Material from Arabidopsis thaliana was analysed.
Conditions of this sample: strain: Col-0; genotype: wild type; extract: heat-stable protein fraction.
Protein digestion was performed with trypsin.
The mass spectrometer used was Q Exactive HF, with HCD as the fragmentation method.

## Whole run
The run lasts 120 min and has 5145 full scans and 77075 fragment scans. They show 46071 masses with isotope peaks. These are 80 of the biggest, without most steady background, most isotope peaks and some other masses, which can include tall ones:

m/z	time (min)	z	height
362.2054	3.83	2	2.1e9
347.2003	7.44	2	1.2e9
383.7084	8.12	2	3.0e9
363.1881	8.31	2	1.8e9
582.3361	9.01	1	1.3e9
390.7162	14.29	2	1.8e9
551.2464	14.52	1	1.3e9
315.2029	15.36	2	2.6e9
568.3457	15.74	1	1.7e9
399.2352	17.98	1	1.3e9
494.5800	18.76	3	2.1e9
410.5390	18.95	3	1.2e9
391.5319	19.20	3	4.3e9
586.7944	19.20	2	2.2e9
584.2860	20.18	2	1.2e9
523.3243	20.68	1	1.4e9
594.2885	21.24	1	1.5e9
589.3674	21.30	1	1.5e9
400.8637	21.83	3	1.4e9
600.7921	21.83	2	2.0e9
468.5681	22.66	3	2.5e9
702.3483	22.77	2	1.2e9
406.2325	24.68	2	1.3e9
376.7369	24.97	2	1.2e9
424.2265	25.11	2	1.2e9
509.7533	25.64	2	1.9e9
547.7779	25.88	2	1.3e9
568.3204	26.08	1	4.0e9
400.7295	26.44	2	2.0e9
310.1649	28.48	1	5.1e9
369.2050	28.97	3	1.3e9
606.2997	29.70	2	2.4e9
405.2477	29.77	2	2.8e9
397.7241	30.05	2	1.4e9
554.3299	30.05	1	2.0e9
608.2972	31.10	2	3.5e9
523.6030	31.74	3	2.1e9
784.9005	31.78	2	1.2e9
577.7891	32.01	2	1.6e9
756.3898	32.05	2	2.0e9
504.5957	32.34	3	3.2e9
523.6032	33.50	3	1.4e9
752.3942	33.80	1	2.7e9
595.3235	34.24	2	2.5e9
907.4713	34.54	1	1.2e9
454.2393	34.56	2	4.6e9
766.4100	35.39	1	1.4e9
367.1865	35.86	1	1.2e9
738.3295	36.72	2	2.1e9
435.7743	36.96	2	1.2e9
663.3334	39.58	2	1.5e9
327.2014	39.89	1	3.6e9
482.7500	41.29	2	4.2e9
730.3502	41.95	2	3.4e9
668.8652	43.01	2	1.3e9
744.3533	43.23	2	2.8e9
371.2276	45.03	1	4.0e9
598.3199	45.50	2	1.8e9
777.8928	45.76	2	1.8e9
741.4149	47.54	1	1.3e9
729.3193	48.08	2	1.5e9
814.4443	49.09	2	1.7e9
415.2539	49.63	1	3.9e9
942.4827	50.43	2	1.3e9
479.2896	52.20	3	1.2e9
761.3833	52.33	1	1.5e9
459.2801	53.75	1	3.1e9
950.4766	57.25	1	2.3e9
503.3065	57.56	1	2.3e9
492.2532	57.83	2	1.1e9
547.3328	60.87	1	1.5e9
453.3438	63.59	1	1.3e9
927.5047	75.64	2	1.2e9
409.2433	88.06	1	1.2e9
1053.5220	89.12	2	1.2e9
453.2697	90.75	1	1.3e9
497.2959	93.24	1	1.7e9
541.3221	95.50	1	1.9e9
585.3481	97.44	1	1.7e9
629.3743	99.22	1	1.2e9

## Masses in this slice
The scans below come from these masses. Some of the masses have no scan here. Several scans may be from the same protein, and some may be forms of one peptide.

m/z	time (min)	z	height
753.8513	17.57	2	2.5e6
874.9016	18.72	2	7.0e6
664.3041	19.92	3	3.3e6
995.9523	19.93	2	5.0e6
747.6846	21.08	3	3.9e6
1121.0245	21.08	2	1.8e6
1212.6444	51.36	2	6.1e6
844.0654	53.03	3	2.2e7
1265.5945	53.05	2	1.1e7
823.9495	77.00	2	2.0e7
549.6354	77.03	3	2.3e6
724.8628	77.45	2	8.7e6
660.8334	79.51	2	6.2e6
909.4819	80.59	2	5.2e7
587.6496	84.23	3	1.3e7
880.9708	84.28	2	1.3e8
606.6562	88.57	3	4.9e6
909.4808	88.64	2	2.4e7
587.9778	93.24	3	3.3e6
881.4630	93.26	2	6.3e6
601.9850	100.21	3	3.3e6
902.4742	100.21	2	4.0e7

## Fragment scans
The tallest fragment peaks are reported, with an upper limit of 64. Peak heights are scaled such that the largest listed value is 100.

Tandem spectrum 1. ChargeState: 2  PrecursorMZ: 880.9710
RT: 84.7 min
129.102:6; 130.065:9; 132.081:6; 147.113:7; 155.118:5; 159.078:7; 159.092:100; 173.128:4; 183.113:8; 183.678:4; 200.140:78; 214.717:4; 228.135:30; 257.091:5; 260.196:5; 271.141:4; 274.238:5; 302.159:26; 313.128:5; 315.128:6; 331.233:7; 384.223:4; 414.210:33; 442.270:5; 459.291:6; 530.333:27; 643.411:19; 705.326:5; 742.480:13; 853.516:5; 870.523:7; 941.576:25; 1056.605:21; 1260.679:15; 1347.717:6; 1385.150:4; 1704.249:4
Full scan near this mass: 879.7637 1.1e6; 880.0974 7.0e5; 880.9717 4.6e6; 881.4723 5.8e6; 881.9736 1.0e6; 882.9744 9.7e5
Peak assignments: 129.102 is y1-H2O | 147.113 is y1 | 159.092 is W immonium | 200.140 is a2 | 228.135 is b2 | 260.196 is y2 | 271.141 is internal AQA | 315.128 is internal DAQ | 331.233 is y3 | 384.223 is internal IAQA | 414.210 is b3 | 442.270 is y4-NH3 | 459.291 is y4 | 530.333 is y5 | 643.411 is y6 | 705.326 is b6 | 742.480 is y7 | 853.516 is y8-NH3 | 941.576 is y9 | 1056.605 is y10 | 1260.679 is y12 | 1347.717 is y13
Candidate peptides:
#1 NLWSGFDAQVIAQALK (very high, 99%)
Protein: 12S seed storage protein CRC (CRC, Q96318)

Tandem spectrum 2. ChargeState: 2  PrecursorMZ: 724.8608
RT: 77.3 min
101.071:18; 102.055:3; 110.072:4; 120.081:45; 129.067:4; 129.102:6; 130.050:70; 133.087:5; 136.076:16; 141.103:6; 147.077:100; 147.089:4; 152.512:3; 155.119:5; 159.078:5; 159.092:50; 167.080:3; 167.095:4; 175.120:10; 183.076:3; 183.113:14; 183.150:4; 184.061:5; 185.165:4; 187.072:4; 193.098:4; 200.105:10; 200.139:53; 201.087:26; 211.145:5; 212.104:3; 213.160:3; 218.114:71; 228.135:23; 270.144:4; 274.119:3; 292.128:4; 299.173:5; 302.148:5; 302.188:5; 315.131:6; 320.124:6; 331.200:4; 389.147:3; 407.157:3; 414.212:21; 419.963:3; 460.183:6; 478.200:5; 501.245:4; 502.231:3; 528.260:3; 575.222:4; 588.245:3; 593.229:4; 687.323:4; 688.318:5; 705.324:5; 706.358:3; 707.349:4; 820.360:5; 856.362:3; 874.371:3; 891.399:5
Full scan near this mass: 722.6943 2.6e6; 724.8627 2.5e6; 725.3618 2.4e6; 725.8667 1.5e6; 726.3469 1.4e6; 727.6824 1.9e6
Compared with scan 1, this peptide measures about 312.22 Da lighter. Shared peaks include that scan's b2, b3 and b6. Moved by the same mass: that scan's y4 to 147.077 (y1 here), y5 to 218.114 (y2 here), y6 to 331.200 (y3 here).
Peak assignments: 101.071 is Q immonium | 120.081 is F immonium | 129.067 is y1-H2O | 130.050 is y1-NH3 | 147.077 is y1 | 159.078 is internal DA-CO | 159.092 is W immonium | 185.165 is internal VI-CO | 187.072 is internal DA | 200.105 is y2-H2O | 200.139 is a2 | 201.087 is y2-NH3 | 213.160 is internal VI | 218.114 is y2 | 228.135 is b2 | 274.119 is internal WS | 292.128 is internal SGF | 299.173 is internal AQV | 315.131 is internal DAQ | 320.124 is internal GFD | 331.200 is y3 | 407.157 is internal SGFD | 414.212 is b3 | 501.245 is b4 | 687.323 is b6-H2O | 688.318 is b6-NH3 | 705.324 is b6 | 820.360 is b7 | 874.371 is b8-NH3 | 891.399 is b8
Candidate peptides:
#1 NLWSGFDAQVIAQ (very high, 99%)
Protein: 12S seed storage protein CRC (CRC, Q96318)

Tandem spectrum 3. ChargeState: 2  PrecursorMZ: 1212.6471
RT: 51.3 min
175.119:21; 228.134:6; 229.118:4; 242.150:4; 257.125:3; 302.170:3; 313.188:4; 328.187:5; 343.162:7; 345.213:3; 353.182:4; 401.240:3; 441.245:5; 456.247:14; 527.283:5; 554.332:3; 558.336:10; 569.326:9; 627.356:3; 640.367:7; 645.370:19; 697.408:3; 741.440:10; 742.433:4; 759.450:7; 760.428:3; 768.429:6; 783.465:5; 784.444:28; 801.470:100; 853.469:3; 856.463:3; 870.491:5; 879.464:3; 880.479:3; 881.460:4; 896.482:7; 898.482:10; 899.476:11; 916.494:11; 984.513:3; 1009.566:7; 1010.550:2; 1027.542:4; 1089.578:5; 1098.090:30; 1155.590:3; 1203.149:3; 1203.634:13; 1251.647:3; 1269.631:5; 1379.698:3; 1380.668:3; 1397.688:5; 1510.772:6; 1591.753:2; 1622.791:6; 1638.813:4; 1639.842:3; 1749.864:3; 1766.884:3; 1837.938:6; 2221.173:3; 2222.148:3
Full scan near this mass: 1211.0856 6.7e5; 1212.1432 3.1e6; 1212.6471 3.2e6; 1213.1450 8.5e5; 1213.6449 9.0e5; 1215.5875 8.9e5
Peak assignments: 175.119 is y1 | 228.134 is internal VQ | 229.118 is b2 | 242.150 is internal QL | 257.125 is internal QQ | 313.188 is internal QLA | 328.187 is b3 | 343.162 is internal DVQ | 441.245 is internal QLAQ | 456.247 is b4 | 558.336 is y5 | 569.326 is b5 | 640.367 is b6 | 697.408 is y6-NH3 | 768.429 is b7 | 783.465 is y7-H2O | 784.444 is y7-NH3 | 801.470 is y7 | 879.464 is b8-NH3 | 896.482 is b8 | 898.482 is y8-H2O | 899.476 is y8-NH3 | 916.494 is y8 | 984.513 is y17++ | 1009.566 is b9 | 1027.542 is y9-NH3 | 1089.578 is y19-NH3++ | 1098.090 is y19++ | 1155.590 is y20++ | 1203.149 is precursor-H2O++ | 1203.634 is precursor-NH3++ | 1251.647 is b11 | 1269.631 is y11-NH3 | 1397.688 is y12-NH3 | 1510.772 is y13-NH3 | 1622.791 is b14 | 1638.813 is y14-NH3 | 1766.884 is y15-NH3 | 1837.938 is y16-NH3
Candidate peptides:
#1 IDVQLAQQLQNQQDSRGNIVR isolated at M+1 (very high, 99%)
Protein: 12S seed storage protein CRC (CRC, Q96318)

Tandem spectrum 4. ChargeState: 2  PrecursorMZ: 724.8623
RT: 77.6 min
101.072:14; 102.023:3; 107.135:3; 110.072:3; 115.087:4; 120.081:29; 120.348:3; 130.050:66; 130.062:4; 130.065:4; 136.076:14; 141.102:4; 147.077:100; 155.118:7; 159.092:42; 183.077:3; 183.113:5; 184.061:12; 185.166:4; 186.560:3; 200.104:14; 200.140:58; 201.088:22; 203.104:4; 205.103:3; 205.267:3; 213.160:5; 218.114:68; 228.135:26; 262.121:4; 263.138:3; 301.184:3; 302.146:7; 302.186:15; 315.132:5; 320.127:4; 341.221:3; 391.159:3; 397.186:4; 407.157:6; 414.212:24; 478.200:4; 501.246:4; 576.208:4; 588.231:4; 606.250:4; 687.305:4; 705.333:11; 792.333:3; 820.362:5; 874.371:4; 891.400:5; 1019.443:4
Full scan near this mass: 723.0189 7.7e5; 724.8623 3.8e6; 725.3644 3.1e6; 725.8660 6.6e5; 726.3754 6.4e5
Same precursor as scan 2 and at about the same time. Shared peaks include that scan's b2, b3, b4, b6, b7, b8, y1 and y2.
Peak assignments: 101.072 is Q immonium | 120.081 is F immonium | 130.050 is y1-NH3 | 147.077 is y1 | 159.092 is W immonium | 185.166 is internal VI-CO | 200.104 is y2-H2O | 200.140 is a2 | 201.088 is y2-NH3 | 213.160 is internal VI | 218.114 is y2 | 228.135 is b2 | 315.132 is internal DAQ | 320.127 is internal GFD | 341.221 is internal QVI | 391.159 is internal GFDA | 397.186 is b3-NH3 | 407.157 is internal SGFD | 414.212 is b3 | 501.246 is b4 | 705.333 is b6 | 820.362 is b7 | 874.371 is b8-NH3 | 891.400 is b8 | 1019.443 is b9
Candidate peptides:
#1 NLWSGFDAQVIAQ (very high, 99%)
Protein: 12S seed storage protein CRC (CRC, Q96318)

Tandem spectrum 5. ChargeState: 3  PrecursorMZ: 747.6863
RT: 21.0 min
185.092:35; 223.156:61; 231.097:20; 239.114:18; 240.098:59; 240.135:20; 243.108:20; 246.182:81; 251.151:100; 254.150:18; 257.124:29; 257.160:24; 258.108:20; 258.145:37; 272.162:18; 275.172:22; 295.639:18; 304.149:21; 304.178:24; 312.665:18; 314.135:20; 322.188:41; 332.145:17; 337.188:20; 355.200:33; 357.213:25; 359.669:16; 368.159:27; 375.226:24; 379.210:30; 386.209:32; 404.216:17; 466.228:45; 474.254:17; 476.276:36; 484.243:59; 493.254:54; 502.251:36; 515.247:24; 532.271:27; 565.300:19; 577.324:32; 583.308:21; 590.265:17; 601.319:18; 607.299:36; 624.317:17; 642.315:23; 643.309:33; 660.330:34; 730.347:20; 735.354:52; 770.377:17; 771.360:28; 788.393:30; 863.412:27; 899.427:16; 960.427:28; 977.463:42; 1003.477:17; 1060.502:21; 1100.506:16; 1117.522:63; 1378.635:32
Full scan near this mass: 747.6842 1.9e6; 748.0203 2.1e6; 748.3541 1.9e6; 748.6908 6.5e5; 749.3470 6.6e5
Peak assignments: 223.156 is a2 | 240.098 is internal QE-H2O | 243.108 is internal NQ | 251.151 is b2 | 257.124 is internal QQ | 257.160 is y2-H2O | 258.108 is internal QE | 258.145 is y2-NH3 | 275.172 is y2 | 295.639 is b6-NH3++ | 304.149 is b6++ | 304.178 is b3-H2O | 322.188 is b3 | 359.669 is b7-NH3++ | 379.210 is b4 | 386.209 is y3-H2O | 404.216 is y3 | 493.254 is b5 | 502.251 is y8++ | 515.247 is y4-NH3 | 532.271 is y4 | 590.265 is b6-NH3 | 607.299 is b6 | 642.315 is y5-H2O | 643.309 is y5-NH3 | 660.330 is y5 | 735.354 is b7 | 770.377 is y6-H2O | 771.360 is y6-NH3 | 788.393 is y6 | 863.412 is b8 | 899.427 is y7-NH3 | 960.427 is y18++ | 977.463 is b10 | 1003.477 is y8 | 1060.502 is y9 | 1100.506 is y10-NH3 | 1117.522 is y10 | 1378.635 is y13
Candidate peptides:
#1 HLAGNNQQGGFGGSQQQQEQK (very high, 99%)
Protein: 12S seed storage protein CRC (CRC, Q96318)

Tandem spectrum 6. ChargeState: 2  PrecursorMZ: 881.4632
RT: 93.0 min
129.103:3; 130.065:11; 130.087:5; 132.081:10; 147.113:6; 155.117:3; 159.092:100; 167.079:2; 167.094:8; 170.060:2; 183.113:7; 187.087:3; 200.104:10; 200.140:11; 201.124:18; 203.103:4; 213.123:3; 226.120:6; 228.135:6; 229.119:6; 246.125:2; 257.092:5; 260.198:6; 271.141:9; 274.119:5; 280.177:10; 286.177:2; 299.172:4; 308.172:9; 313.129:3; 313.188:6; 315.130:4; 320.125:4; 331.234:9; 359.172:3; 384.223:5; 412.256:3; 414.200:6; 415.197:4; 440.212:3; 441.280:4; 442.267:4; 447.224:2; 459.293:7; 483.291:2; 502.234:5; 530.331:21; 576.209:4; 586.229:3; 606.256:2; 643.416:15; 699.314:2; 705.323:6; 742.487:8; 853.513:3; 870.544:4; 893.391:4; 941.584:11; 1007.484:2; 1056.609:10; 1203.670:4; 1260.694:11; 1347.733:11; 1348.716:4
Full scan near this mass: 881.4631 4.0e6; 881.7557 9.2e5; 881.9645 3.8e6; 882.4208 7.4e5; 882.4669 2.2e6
Compared with scan 1, this peptide measures about 0.98 Da heavier. The peaks in common include scan 1's y4, y5, y6, y7, y9, y10, y12 and y13. Shifted by that mass: that scan's b2 to 229.119, b3 to 415.197.
Peak assignments: 129.103 is y1-H2O | 130.087 is y1-NH3 | 147.113 is y1 | 159.092 is W immonium | 200.104 is internal AQ | 200.140 is internal QV-CO | 201.124 is a2 | 228.135 is internal QV | 229.119 is b2 | 246.125 is internal WS-CO | 260.198 is y2 | 271.141 is internal AQA | 274.119 is internal WS | 299.172 is internal AQV | 313.188 is internal IAQ | 315.130 is internal DAQ | 320.125 is internal GFD | 331.234 is y3 | 384.223 is internal IAQA | 412.256 is internal AQVI | 414.200 is internal DAQV | 415.197 is b3 | 442.267 is y4-NH3 | 459.293 is y4 | 502.234 is b4 | 530.331 is y5 | 643.416 is y6 | 742.487 is y7 | 853.513 is y8-NH3 | 870.544 is y8 | 941.584 is y9 | 1056.609 is y10 | 1203.670 is y11 | 1260.694 is y12 | 1347.733 is y13
Candidate peptides:
#1 N[Deamidated]LWSGFDAQVIAQALK (very high, 98%)
Protein: 12S seed storage protein CRC (CRC, Q96318)

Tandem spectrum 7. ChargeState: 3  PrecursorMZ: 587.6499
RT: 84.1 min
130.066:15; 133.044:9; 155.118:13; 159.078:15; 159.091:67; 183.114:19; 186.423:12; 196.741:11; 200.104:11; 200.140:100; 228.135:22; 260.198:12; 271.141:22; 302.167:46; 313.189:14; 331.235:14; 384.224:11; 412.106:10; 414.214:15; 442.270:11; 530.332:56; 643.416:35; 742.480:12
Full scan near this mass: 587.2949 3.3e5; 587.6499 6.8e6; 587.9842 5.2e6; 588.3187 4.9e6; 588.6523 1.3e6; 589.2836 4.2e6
The same neutral mass as scan 1, in a different charge state. Recurring here: that scan's b2, b3, y2, y3, y5, y6 and y7.
Peak assignments: 159.091 is W immonium | 200.104 is internal AQ | 200.140 is a2 | 228.135 is b2 | 260.198 is y2 | 271.141 is internal AQA | 313.189 is internal IAQ | 331.235 is y3 | 384.224 is internal IAQA | 414.214 is b3 | 442.270 is y4-NH3 | 530.332 is y5 | 643.416 is y6 | 742.480 is y7
Candidate peptides:
#1 NLWSGFDAQVIAQALK (high, 90%)
Protein: 12S seed storage protein CRC (CRC, Q96318)

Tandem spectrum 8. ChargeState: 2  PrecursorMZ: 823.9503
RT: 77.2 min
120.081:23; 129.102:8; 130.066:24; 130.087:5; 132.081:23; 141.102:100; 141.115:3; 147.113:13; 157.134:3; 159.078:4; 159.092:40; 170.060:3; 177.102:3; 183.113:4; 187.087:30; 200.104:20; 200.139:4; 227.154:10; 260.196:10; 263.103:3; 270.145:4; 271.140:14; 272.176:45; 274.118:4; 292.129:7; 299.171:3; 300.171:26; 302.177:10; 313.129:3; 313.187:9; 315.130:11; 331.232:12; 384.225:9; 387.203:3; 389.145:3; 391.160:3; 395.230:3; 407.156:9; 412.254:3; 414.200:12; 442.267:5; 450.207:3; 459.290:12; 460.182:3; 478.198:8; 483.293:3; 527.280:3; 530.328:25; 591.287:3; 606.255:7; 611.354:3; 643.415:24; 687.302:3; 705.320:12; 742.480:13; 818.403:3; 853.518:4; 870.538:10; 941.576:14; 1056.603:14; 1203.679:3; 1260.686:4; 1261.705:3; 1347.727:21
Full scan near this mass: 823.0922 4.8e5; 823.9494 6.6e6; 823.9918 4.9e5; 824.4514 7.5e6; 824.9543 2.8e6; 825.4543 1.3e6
Compared with scan 1, this peptide measures about 114.04 Da lighter. The peaks in common include that scan's y4, y5, y6, y7, y9, y10, y12 and y13. Shifted by that mass: scan 1's b3 to 300.171 (b2 here), b6 to 591.287 (b5 here).
Peak assignments: 120.081 is F immonium | 129.102 is y1-H2O | 130.087 is y1-NH3 | 147.113 is y1 | 159.092 is W immonium | 200.104 is internal AQ | 260.196 is y2 | 263.103 is internal FD | 271.140 is internal AQA | 272.176 is a2 | 274.118 is internal WS | 292.129 is internal SGF | 299.171 is internal AQV | 300.171 is b2 | 313.187 is internal IAQ | 315.130 is internal DAQ | 331.232 is y3 | 384.225 is internal IAQA | 387.203 is b3 | 391.160 is internal GFDA | 407.156 is internal SGFD | 412.254 is internal AQVI | 414.200 is internal DAQV | 442.267 is y4-NH3 | 459.290 is y4 | 530.328 is y5 | 591.287 is b5 | 643.415 is y6 | 742.480 is y7 | 853.518 is y8-NH3 | 870.538 is y8 | 941.576 is y9 | 1056.603 is y10 | 1203.679 is y11 | 1260.686 is y12 | 1347.727 is y13
Candidate peptides:
#1 LWSGFDAQVIAQALK (very high, 99%)
Protein: 12S seed storage protein CRC (CRC, Q96318)

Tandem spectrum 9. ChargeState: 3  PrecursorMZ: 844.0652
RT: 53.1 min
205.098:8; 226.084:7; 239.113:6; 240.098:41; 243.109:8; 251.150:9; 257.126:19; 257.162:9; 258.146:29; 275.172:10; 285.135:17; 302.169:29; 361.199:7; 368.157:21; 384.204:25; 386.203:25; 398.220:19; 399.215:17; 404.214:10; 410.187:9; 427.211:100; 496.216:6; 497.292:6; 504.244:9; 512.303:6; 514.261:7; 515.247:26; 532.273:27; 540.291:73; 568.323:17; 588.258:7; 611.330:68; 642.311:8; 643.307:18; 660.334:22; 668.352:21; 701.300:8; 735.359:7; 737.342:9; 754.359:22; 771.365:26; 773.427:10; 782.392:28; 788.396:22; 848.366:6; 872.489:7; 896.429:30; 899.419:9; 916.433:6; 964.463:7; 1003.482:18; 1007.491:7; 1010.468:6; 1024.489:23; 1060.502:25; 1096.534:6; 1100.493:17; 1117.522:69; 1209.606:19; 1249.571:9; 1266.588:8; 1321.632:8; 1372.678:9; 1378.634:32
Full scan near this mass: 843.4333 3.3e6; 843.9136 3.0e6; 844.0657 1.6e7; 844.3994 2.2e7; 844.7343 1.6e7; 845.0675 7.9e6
Compared with scan 5, the neutral mass is about 289.14 Da heavier. The peaks in common include that scan's y3, y4, y5, y6, y8, y9, y10 and y13. Moved by the same mass: scan 5's b2 to 540.291 (b4 here), b3 to 611.330 (b5 here), b4 to 668.352 (b6 here), b5 to 782.392 (b7 here), b6 to 896.429 (b8 here).
Peak assignments: 205.098 is internal GF | 243.109 is internal NQ | 251.150 is internal HL | 257.126 is internal QQ | 257.162 is y2-H2O | 258.146 is y2-NH3 | 275.172 is y2 | 285.135 is internal FH | 386.203 is y3-H2O | 398.220 is internal FHL | 399.215 is a3 | 404.214 is y3 | 427.211 is b3 | 504.244 is b9-NH3++ | 514.261 is y4-H2O | 515.247 is y4-NH3 | 532.273 is y4 | 540.291 is b4 | 611.330 is b5 | 642.311 is y5-H2O | 643.307 is y5-NH3 | 660.334 is y5 | 668.352 is b6 | 771.365 is y6-NH3 | 782.392 is b7 | 788.396 is y6 | 896.429 is b8 | 899.419 is y7-NH3 | 916.433 is y7 | 1003.482 is y8 | 1024.489 is b9 | 1060.502 is y9 | 1100.493 is y10-NH3 | 1117.522 is y10 | 1249.571 is b12-NH3 | 1266.588 is b12 | 1321.632 is y12 | 1378.634 is y13
Candidate peptides:
#1 [Carbamyl]-VFHLAGNNQQGGFGGSQQQQEQK (high, 90%)
Protein: 12S seed storage protein CRC (CRC, Q96318)

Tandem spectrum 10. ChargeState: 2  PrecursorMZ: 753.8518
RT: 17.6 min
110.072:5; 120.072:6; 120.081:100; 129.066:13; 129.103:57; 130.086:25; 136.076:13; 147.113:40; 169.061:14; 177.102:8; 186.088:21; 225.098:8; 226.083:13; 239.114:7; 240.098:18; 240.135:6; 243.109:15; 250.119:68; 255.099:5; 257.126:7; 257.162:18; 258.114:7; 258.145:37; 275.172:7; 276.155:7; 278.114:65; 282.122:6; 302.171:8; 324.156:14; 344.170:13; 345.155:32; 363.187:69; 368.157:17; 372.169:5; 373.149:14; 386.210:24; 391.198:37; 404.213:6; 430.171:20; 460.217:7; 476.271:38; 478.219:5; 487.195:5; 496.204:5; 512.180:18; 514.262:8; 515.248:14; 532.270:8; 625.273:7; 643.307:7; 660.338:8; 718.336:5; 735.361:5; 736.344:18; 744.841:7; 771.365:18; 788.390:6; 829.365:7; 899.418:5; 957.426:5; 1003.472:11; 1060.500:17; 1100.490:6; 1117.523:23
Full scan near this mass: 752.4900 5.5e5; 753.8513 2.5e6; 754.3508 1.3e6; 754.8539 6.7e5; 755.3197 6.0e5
Relative to scan 5, the neutral mass is about 734.35 Da lighter. The peaks in common include that scan's y2, y3, y4, y5, y6, y8, y9 and y10. Shifted by that mass: scan 5's b10 to 243.109 (b3 here).
Peak assignments: 120.081 is F immonium | 129.103 is y1-H2O | 130.086 is y1-NH3 | 147.113 is y1 | 169.061 is b2-NH3 | 186.088 is b2 | 225.098 is b3-H2O | 226.083 is b3-NH3 | 243.109 is b3 | 257.126 is internal QQ | 257.162 is y2-H2O | 258.145 is y2-NH3 | 275.172 is y2 | 372.169 is b4-H2O | 373.149 is b4-NH3 | 404.213 is y3 | 430.171 is b5-NH3 | 487.195 is b6-NH3 | 514.262 is y4-H2O | 515.248 is y4-NH3 | 532.270 is y4 | 643.307 is y5-NH3 | 660.338 is y5 | 744.841 is precursor-H2O++ | 771.365 is y6-NH3 | 788.390 is y6 | 829.365 is b9-H2O | 899.418 is y7-NH3 | 957.426 is b10-H2O | 1003.472 is y8 | 1060.500 is y9 | 1100.490 is y10-NH3 | 1117.523 is y10
Candidate peptides:
#1 QGGFGGSQQQQEQK (very high, 99%)
Protein: 12S seed storage protein CRC (CRC, Q96318)

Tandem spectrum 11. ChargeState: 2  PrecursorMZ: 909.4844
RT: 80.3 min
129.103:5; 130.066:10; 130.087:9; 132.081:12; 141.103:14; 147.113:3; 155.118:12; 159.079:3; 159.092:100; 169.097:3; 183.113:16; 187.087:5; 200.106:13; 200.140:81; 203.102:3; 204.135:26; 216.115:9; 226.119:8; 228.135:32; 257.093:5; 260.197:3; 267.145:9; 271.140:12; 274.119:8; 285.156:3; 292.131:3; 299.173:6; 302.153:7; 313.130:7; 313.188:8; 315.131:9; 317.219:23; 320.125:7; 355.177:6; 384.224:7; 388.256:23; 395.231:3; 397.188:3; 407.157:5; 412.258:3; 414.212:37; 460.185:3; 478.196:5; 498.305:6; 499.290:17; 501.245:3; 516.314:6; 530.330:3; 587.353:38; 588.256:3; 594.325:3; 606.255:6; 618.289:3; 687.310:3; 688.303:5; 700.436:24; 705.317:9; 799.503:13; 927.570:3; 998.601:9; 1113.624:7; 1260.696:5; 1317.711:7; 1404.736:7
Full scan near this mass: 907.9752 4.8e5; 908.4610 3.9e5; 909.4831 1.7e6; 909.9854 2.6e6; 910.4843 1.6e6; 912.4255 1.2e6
Peak assignments: no assignments
Candidate peptides: unidentified

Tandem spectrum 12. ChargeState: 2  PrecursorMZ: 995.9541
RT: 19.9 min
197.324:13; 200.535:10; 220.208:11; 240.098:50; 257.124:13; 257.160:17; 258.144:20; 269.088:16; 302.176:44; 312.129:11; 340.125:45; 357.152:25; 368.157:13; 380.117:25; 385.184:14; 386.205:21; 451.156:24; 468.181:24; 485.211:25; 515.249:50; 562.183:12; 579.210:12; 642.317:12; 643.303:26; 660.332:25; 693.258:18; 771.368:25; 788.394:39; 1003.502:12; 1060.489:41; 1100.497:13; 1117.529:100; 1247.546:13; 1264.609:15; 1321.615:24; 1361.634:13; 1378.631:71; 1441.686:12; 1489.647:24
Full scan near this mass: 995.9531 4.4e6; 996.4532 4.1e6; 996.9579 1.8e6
Relative to scan 5, this peptide measures about 250.14 Da lighter. Shared peaks include that scan's y5, y6, y9, y10 and y13. Moved by the same mass: scan 5's b6 to 357.152 (b4 here), b7 to 485.211 (b5 here).
Peak assignments: 257.124 is internal QQ | 257.160 is y2-H2O | 258.144 is y2-NH3 | 340.125 is b4-NH3 | 357.152 is b4 | 385.184 is internal QQQ | 386.205 is y3-H2O | 468.181 is b5-NH3 | 485.211 is b5 | 515.249 is y4-NH3 | 642.317 is y5-H2O | 643.303 is y5-NH3 | 660.332 is y5 | 771.368 is y6-NH3 | 788.394 is y6 | 1060.489 is y9 | 1100.497 is y10-NH3 | 1117.529 is y10 | 1247.546 is y11-NH3 | 1264.609 is y11 | 1321.615 is y12 | 1361.634 is y13-NH3 | 1378.631 is y13 | 1489.647 is y14-NH3
Candidate peptides:
#1 AGNNQQGGFGGSQQQQEQK (very high, 99%)
Protein: 12S seed storage protein CRC (CRC, Q96318)

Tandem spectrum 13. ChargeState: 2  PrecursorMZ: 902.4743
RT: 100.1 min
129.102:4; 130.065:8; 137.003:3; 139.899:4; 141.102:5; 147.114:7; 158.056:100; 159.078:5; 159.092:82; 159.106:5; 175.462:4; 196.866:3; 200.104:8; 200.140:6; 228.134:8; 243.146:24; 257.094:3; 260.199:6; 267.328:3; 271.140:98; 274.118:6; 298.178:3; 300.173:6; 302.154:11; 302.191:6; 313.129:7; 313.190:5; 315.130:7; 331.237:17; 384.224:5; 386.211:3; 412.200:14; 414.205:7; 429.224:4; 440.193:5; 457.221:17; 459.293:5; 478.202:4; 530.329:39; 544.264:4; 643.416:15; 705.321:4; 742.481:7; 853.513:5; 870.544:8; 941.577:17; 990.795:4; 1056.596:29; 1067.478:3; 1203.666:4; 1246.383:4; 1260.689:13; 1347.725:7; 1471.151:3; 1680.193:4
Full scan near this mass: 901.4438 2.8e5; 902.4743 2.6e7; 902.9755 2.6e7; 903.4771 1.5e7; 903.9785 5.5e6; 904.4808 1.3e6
Relative to scan 7, this peptide measures about 43.01 Da heavier. Recurring here: that scan's y2, y3, y5, y6 and y7. Moved by the same mass: scan 7's b2 to 271.140, b3 to 457.221.
Peak assignments: 129.102 is y1-H2O | 147.114 is y1 | 158.056 is b1 | 159.092 is W immonium | 200.104 is internal AQ | 200.140 is internal QV-CO | 228.134 is internal QV | 243.146 is a2 | 260.199 is y2 | 271.140 is b2 | 274.118 is internal WS | 300.173 is internal LW | 313.190 is internal IAQ | 315.130 is internal DAQ | 331.237 is y3 | 384.224 is internal IAQA | 429.224 is a3 | 440.193 is b3-NH3 | 457.221 is b3 | 459.293 is y4 | 530.329 is y5 | 643.416 is y6 | 742.481 is y7 | 853.513 is y8-NH3 | 870.544 is y8 | 941.577 is y9 | 1056.596 is y10 | 1203.666 is y11 | 1260.689 is y12 | 1347.725 is y13
Candidate peptides:
#1 [Carbamyl]-NLWSGFDAQVIAQALK (high, 90%)
Protein: 12S seed storage protein CRC (CRC, Q96318)

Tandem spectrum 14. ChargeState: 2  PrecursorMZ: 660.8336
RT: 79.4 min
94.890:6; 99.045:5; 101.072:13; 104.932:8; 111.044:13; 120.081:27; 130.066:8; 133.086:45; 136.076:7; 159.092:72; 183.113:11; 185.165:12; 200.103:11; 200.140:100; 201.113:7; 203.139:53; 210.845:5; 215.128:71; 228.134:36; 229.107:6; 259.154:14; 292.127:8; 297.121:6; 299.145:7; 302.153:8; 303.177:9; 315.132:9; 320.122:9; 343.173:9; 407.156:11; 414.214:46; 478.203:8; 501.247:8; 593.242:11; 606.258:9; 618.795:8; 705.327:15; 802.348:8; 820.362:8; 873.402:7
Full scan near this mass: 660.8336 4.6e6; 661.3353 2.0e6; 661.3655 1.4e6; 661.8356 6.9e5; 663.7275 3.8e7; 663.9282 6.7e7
Against scan 2, this peptide measures about 128.05 Da lighter. Shared peaks include scan 2's b2, b3, b4 and b7. Shifted by that mass: scan 2's y3 to 203.139 (y2 here).
Peak assignments: 101.072 is Q immonium | 120.081 is F immonium | 159.092 is W immonium | 200.103 is internal AQ | 200.140 is a2 | 203.139 is y2 | 228.134 is b2 | 292.127 is internal SGF | 315.132 is internal DAQ | 320.122 is internal GFD | 407.156 is internal SGFD | 414.214 is b3 | 501.247 is b4 | 802.348 is b7-H2O | 820.362 is b7
Candidate peptides:
#1 NLWSGFDAQVIA (very high, 99%)
Protein: 12S seed storage protein CRC (CRC, Q96318)

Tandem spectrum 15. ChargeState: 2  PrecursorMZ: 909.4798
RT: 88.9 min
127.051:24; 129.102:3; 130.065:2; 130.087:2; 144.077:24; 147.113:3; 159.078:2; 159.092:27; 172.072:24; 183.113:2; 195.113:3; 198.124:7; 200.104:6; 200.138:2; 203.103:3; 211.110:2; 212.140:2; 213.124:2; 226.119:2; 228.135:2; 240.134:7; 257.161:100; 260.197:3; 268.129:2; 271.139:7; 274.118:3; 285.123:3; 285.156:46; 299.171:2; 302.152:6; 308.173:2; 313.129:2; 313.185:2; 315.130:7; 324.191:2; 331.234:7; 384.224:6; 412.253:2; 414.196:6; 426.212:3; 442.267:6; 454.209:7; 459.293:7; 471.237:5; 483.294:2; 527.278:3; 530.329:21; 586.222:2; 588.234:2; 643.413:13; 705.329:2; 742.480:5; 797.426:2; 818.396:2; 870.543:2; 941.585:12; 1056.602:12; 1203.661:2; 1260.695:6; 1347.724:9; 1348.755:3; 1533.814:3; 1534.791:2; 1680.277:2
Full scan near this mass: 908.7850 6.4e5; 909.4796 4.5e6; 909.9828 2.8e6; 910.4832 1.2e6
Relative to scan 7, this peptide measures about 57.02 Da heavier. Recurring here: that scan's y2, y3, y5, y6 and y7. Moved by the same mass: that scan's b2 to 285.156, b3 to 471.237.
Peak assignments: 129.102 is y1-H2O | 130.087 is y1-NH3 | 144.077 is a1 | 147.113 is y1 | 159.092 is W immonium | 172.072 is b1 | 200.104 is internal AQ | 200.138 is internal QV-CO | 228.135 is internal QV | 257.161 is a2 | 260.197 is y2 | 268.129 is b2-NH3 | 271.139 is internal AQA | 274.118 is internal WS | 285.156 is b2 | 299.171 is internal AQV | 313.185 is internal IAQ | 315.130 is internal DAQ | 331.234 is y3 | 384.224 is internal IAQA | 412.253 is internal AQVI | 414.196 is internal DAQV | 442.267 is y4-NH3 | 454.209 is b3-NH3 | 459.293 is y4 | 471.237 is b3 | 530.329 is y5 | 643.413 is y6 | 742.480 is y7 | 870.543 is y8 | 941.585 is y9 | 1056.602 is y10 | 1203.661 is y11 | 1260.695 is y12 | 1347.724 is y13 | 1533.814 is y14
Candidate peptides:
#1 [Carbamidomethyl]-NLWSGFDAQVIAQALK (high, 85%)
Protein: 12S seed storage protein CRC (CRC, Q96318)

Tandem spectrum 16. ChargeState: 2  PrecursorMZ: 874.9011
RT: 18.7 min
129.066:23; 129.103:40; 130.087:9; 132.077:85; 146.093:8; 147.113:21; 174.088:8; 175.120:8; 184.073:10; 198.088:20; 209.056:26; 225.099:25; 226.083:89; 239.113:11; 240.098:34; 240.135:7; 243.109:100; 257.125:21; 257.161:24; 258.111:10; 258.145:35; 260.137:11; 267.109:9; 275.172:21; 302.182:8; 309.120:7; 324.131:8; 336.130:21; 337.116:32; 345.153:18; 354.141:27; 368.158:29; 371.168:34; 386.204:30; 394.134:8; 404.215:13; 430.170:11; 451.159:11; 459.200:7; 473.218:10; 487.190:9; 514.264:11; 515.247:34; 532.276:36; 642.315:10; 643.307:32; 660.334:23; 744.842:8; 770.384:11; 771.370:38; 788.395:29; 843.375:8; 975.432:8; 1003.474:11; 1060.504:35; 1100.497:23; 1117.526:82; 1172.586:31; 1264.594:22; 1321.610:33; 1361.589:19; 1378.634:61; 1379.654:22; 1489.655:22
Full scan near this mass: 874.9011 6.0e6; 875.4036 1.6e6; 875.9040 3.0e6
Compared with scan 10, the neutral mass is about 242.10 Da heavier. Shared peaks include scan 10's y2, y3, y4, y5, y6, y8, y9 and y10.
Peak assignments: 129.103 is y1-H2O | 130.087 is y1-NH3 | 147.113 is y1 | 225.099 is b2-H2O | 226.083 is b2-NH3 | 240.098 is internal QE-H2O | 243.109 is b2 | 257.125 is internal QQ | 257.161 is y2-H2O | 258.111 is internal QE | 258.145 is y2-NH3 | 275.172 is y2 | 354.141 is b3-NH3 | 371.168 is b3 | 386.204 is y3-H2O | 404.215 is y3 | 514.264 is y4-H2O | 515.247 is y4-NH3 | 532.276 is y4 | 642.315 is y5-H2O | 643.307 is y5-NH3 | 660.334 is y5 | 744.842 is y14-H2O++ | 770.384 is y6-H2O | 771.370 is y6-NH3 | 788.395 is y6 | 1003.474 is y8 | 1060.504 is y9 | 1100.497 is y10-NH3 | 1117.526 is y10 | 1264.594 is y11 | 1321.610 is y12 | 1378.634 is y13
Candidate peptides:
#1 NQQGGFGGSQQQQEQK (very high, 99%)
Protein: 12S seed storage protein CRC (CRC, Q96318)

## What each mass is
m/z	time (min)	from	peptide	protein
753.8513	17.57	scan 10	QGGFGGSQQQQEQK	CRC
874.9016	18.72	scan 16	NQQGGFGGSQQQQEQK	CRC
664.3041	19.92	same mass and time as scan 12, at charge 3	AGNNQQGGFGGSQQQQEQK	CRC
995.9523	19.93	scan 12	AGNNQQGGFGGSQQQQEQK	CRC
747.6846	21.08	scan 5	HLAGNNQQGGFGGSQQQQEQK	CRC
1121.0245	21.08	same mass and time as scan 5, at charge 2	HLAGNNQQGGFGGSQQQQEQK	CRC
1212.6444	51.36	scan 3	IDVQLAQQLQNQQDSRGNIVR isolated at M+1	CRC
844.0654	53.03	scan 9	[Carbamyl]-VFHLAGNNQQGGFGGSQQQQEQK	CRC
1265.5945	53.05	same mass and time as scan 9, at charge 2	[Carbamyl]-VFHLAGNNQQGGFGGSQQQQEQK	CRC
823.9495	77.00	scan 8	LWSGFDAQVIAQALK	CRC
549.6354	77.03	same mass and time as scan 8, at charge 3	LWSGFDAQVIAQALK	CRC
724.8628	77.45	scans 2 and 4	NLWSGFDAQVIAQ	CRC
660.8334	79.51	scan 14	NLWSGFDAQVIA	CRC
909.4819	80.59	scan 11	not assigned	-
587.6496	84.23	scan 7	NLWSGFDAQVIAQALK	CRC
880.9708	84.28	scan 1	NLWSGFDAQVIAQALK	CRC
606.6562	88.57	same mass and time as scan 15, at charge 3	[Carbamidomethyl]-NLWSGFDAQVIAQALK	CRC
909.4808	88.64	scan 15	[Carbamidomethyl]-NLWSGFDAQVIAQALK	CRC
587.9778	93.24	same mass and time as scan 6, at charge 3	N[Deamidated]LWSGFDAQVIAQALK	CRC
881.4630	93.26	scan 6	N[Deamidated]LWSGFDAQVIAQALK	CRC
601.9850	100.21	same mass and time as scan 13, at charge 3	[Carbamyl]-NLWSGFDAQVIAQALK	CRC
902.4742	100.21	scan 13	[Carbamyl]-NLWSGFDAQVIAQALK	CRC

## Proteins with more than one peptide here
- Scans 1, 2, 3, 4, 5, 6, 7, 8, 9, 10, 12, 13, 14, 15 and 16: 10 peptides of 12S seed storage protein CRC (CRC, Q96318). These scans cover residues 244-303 of its 524 residues.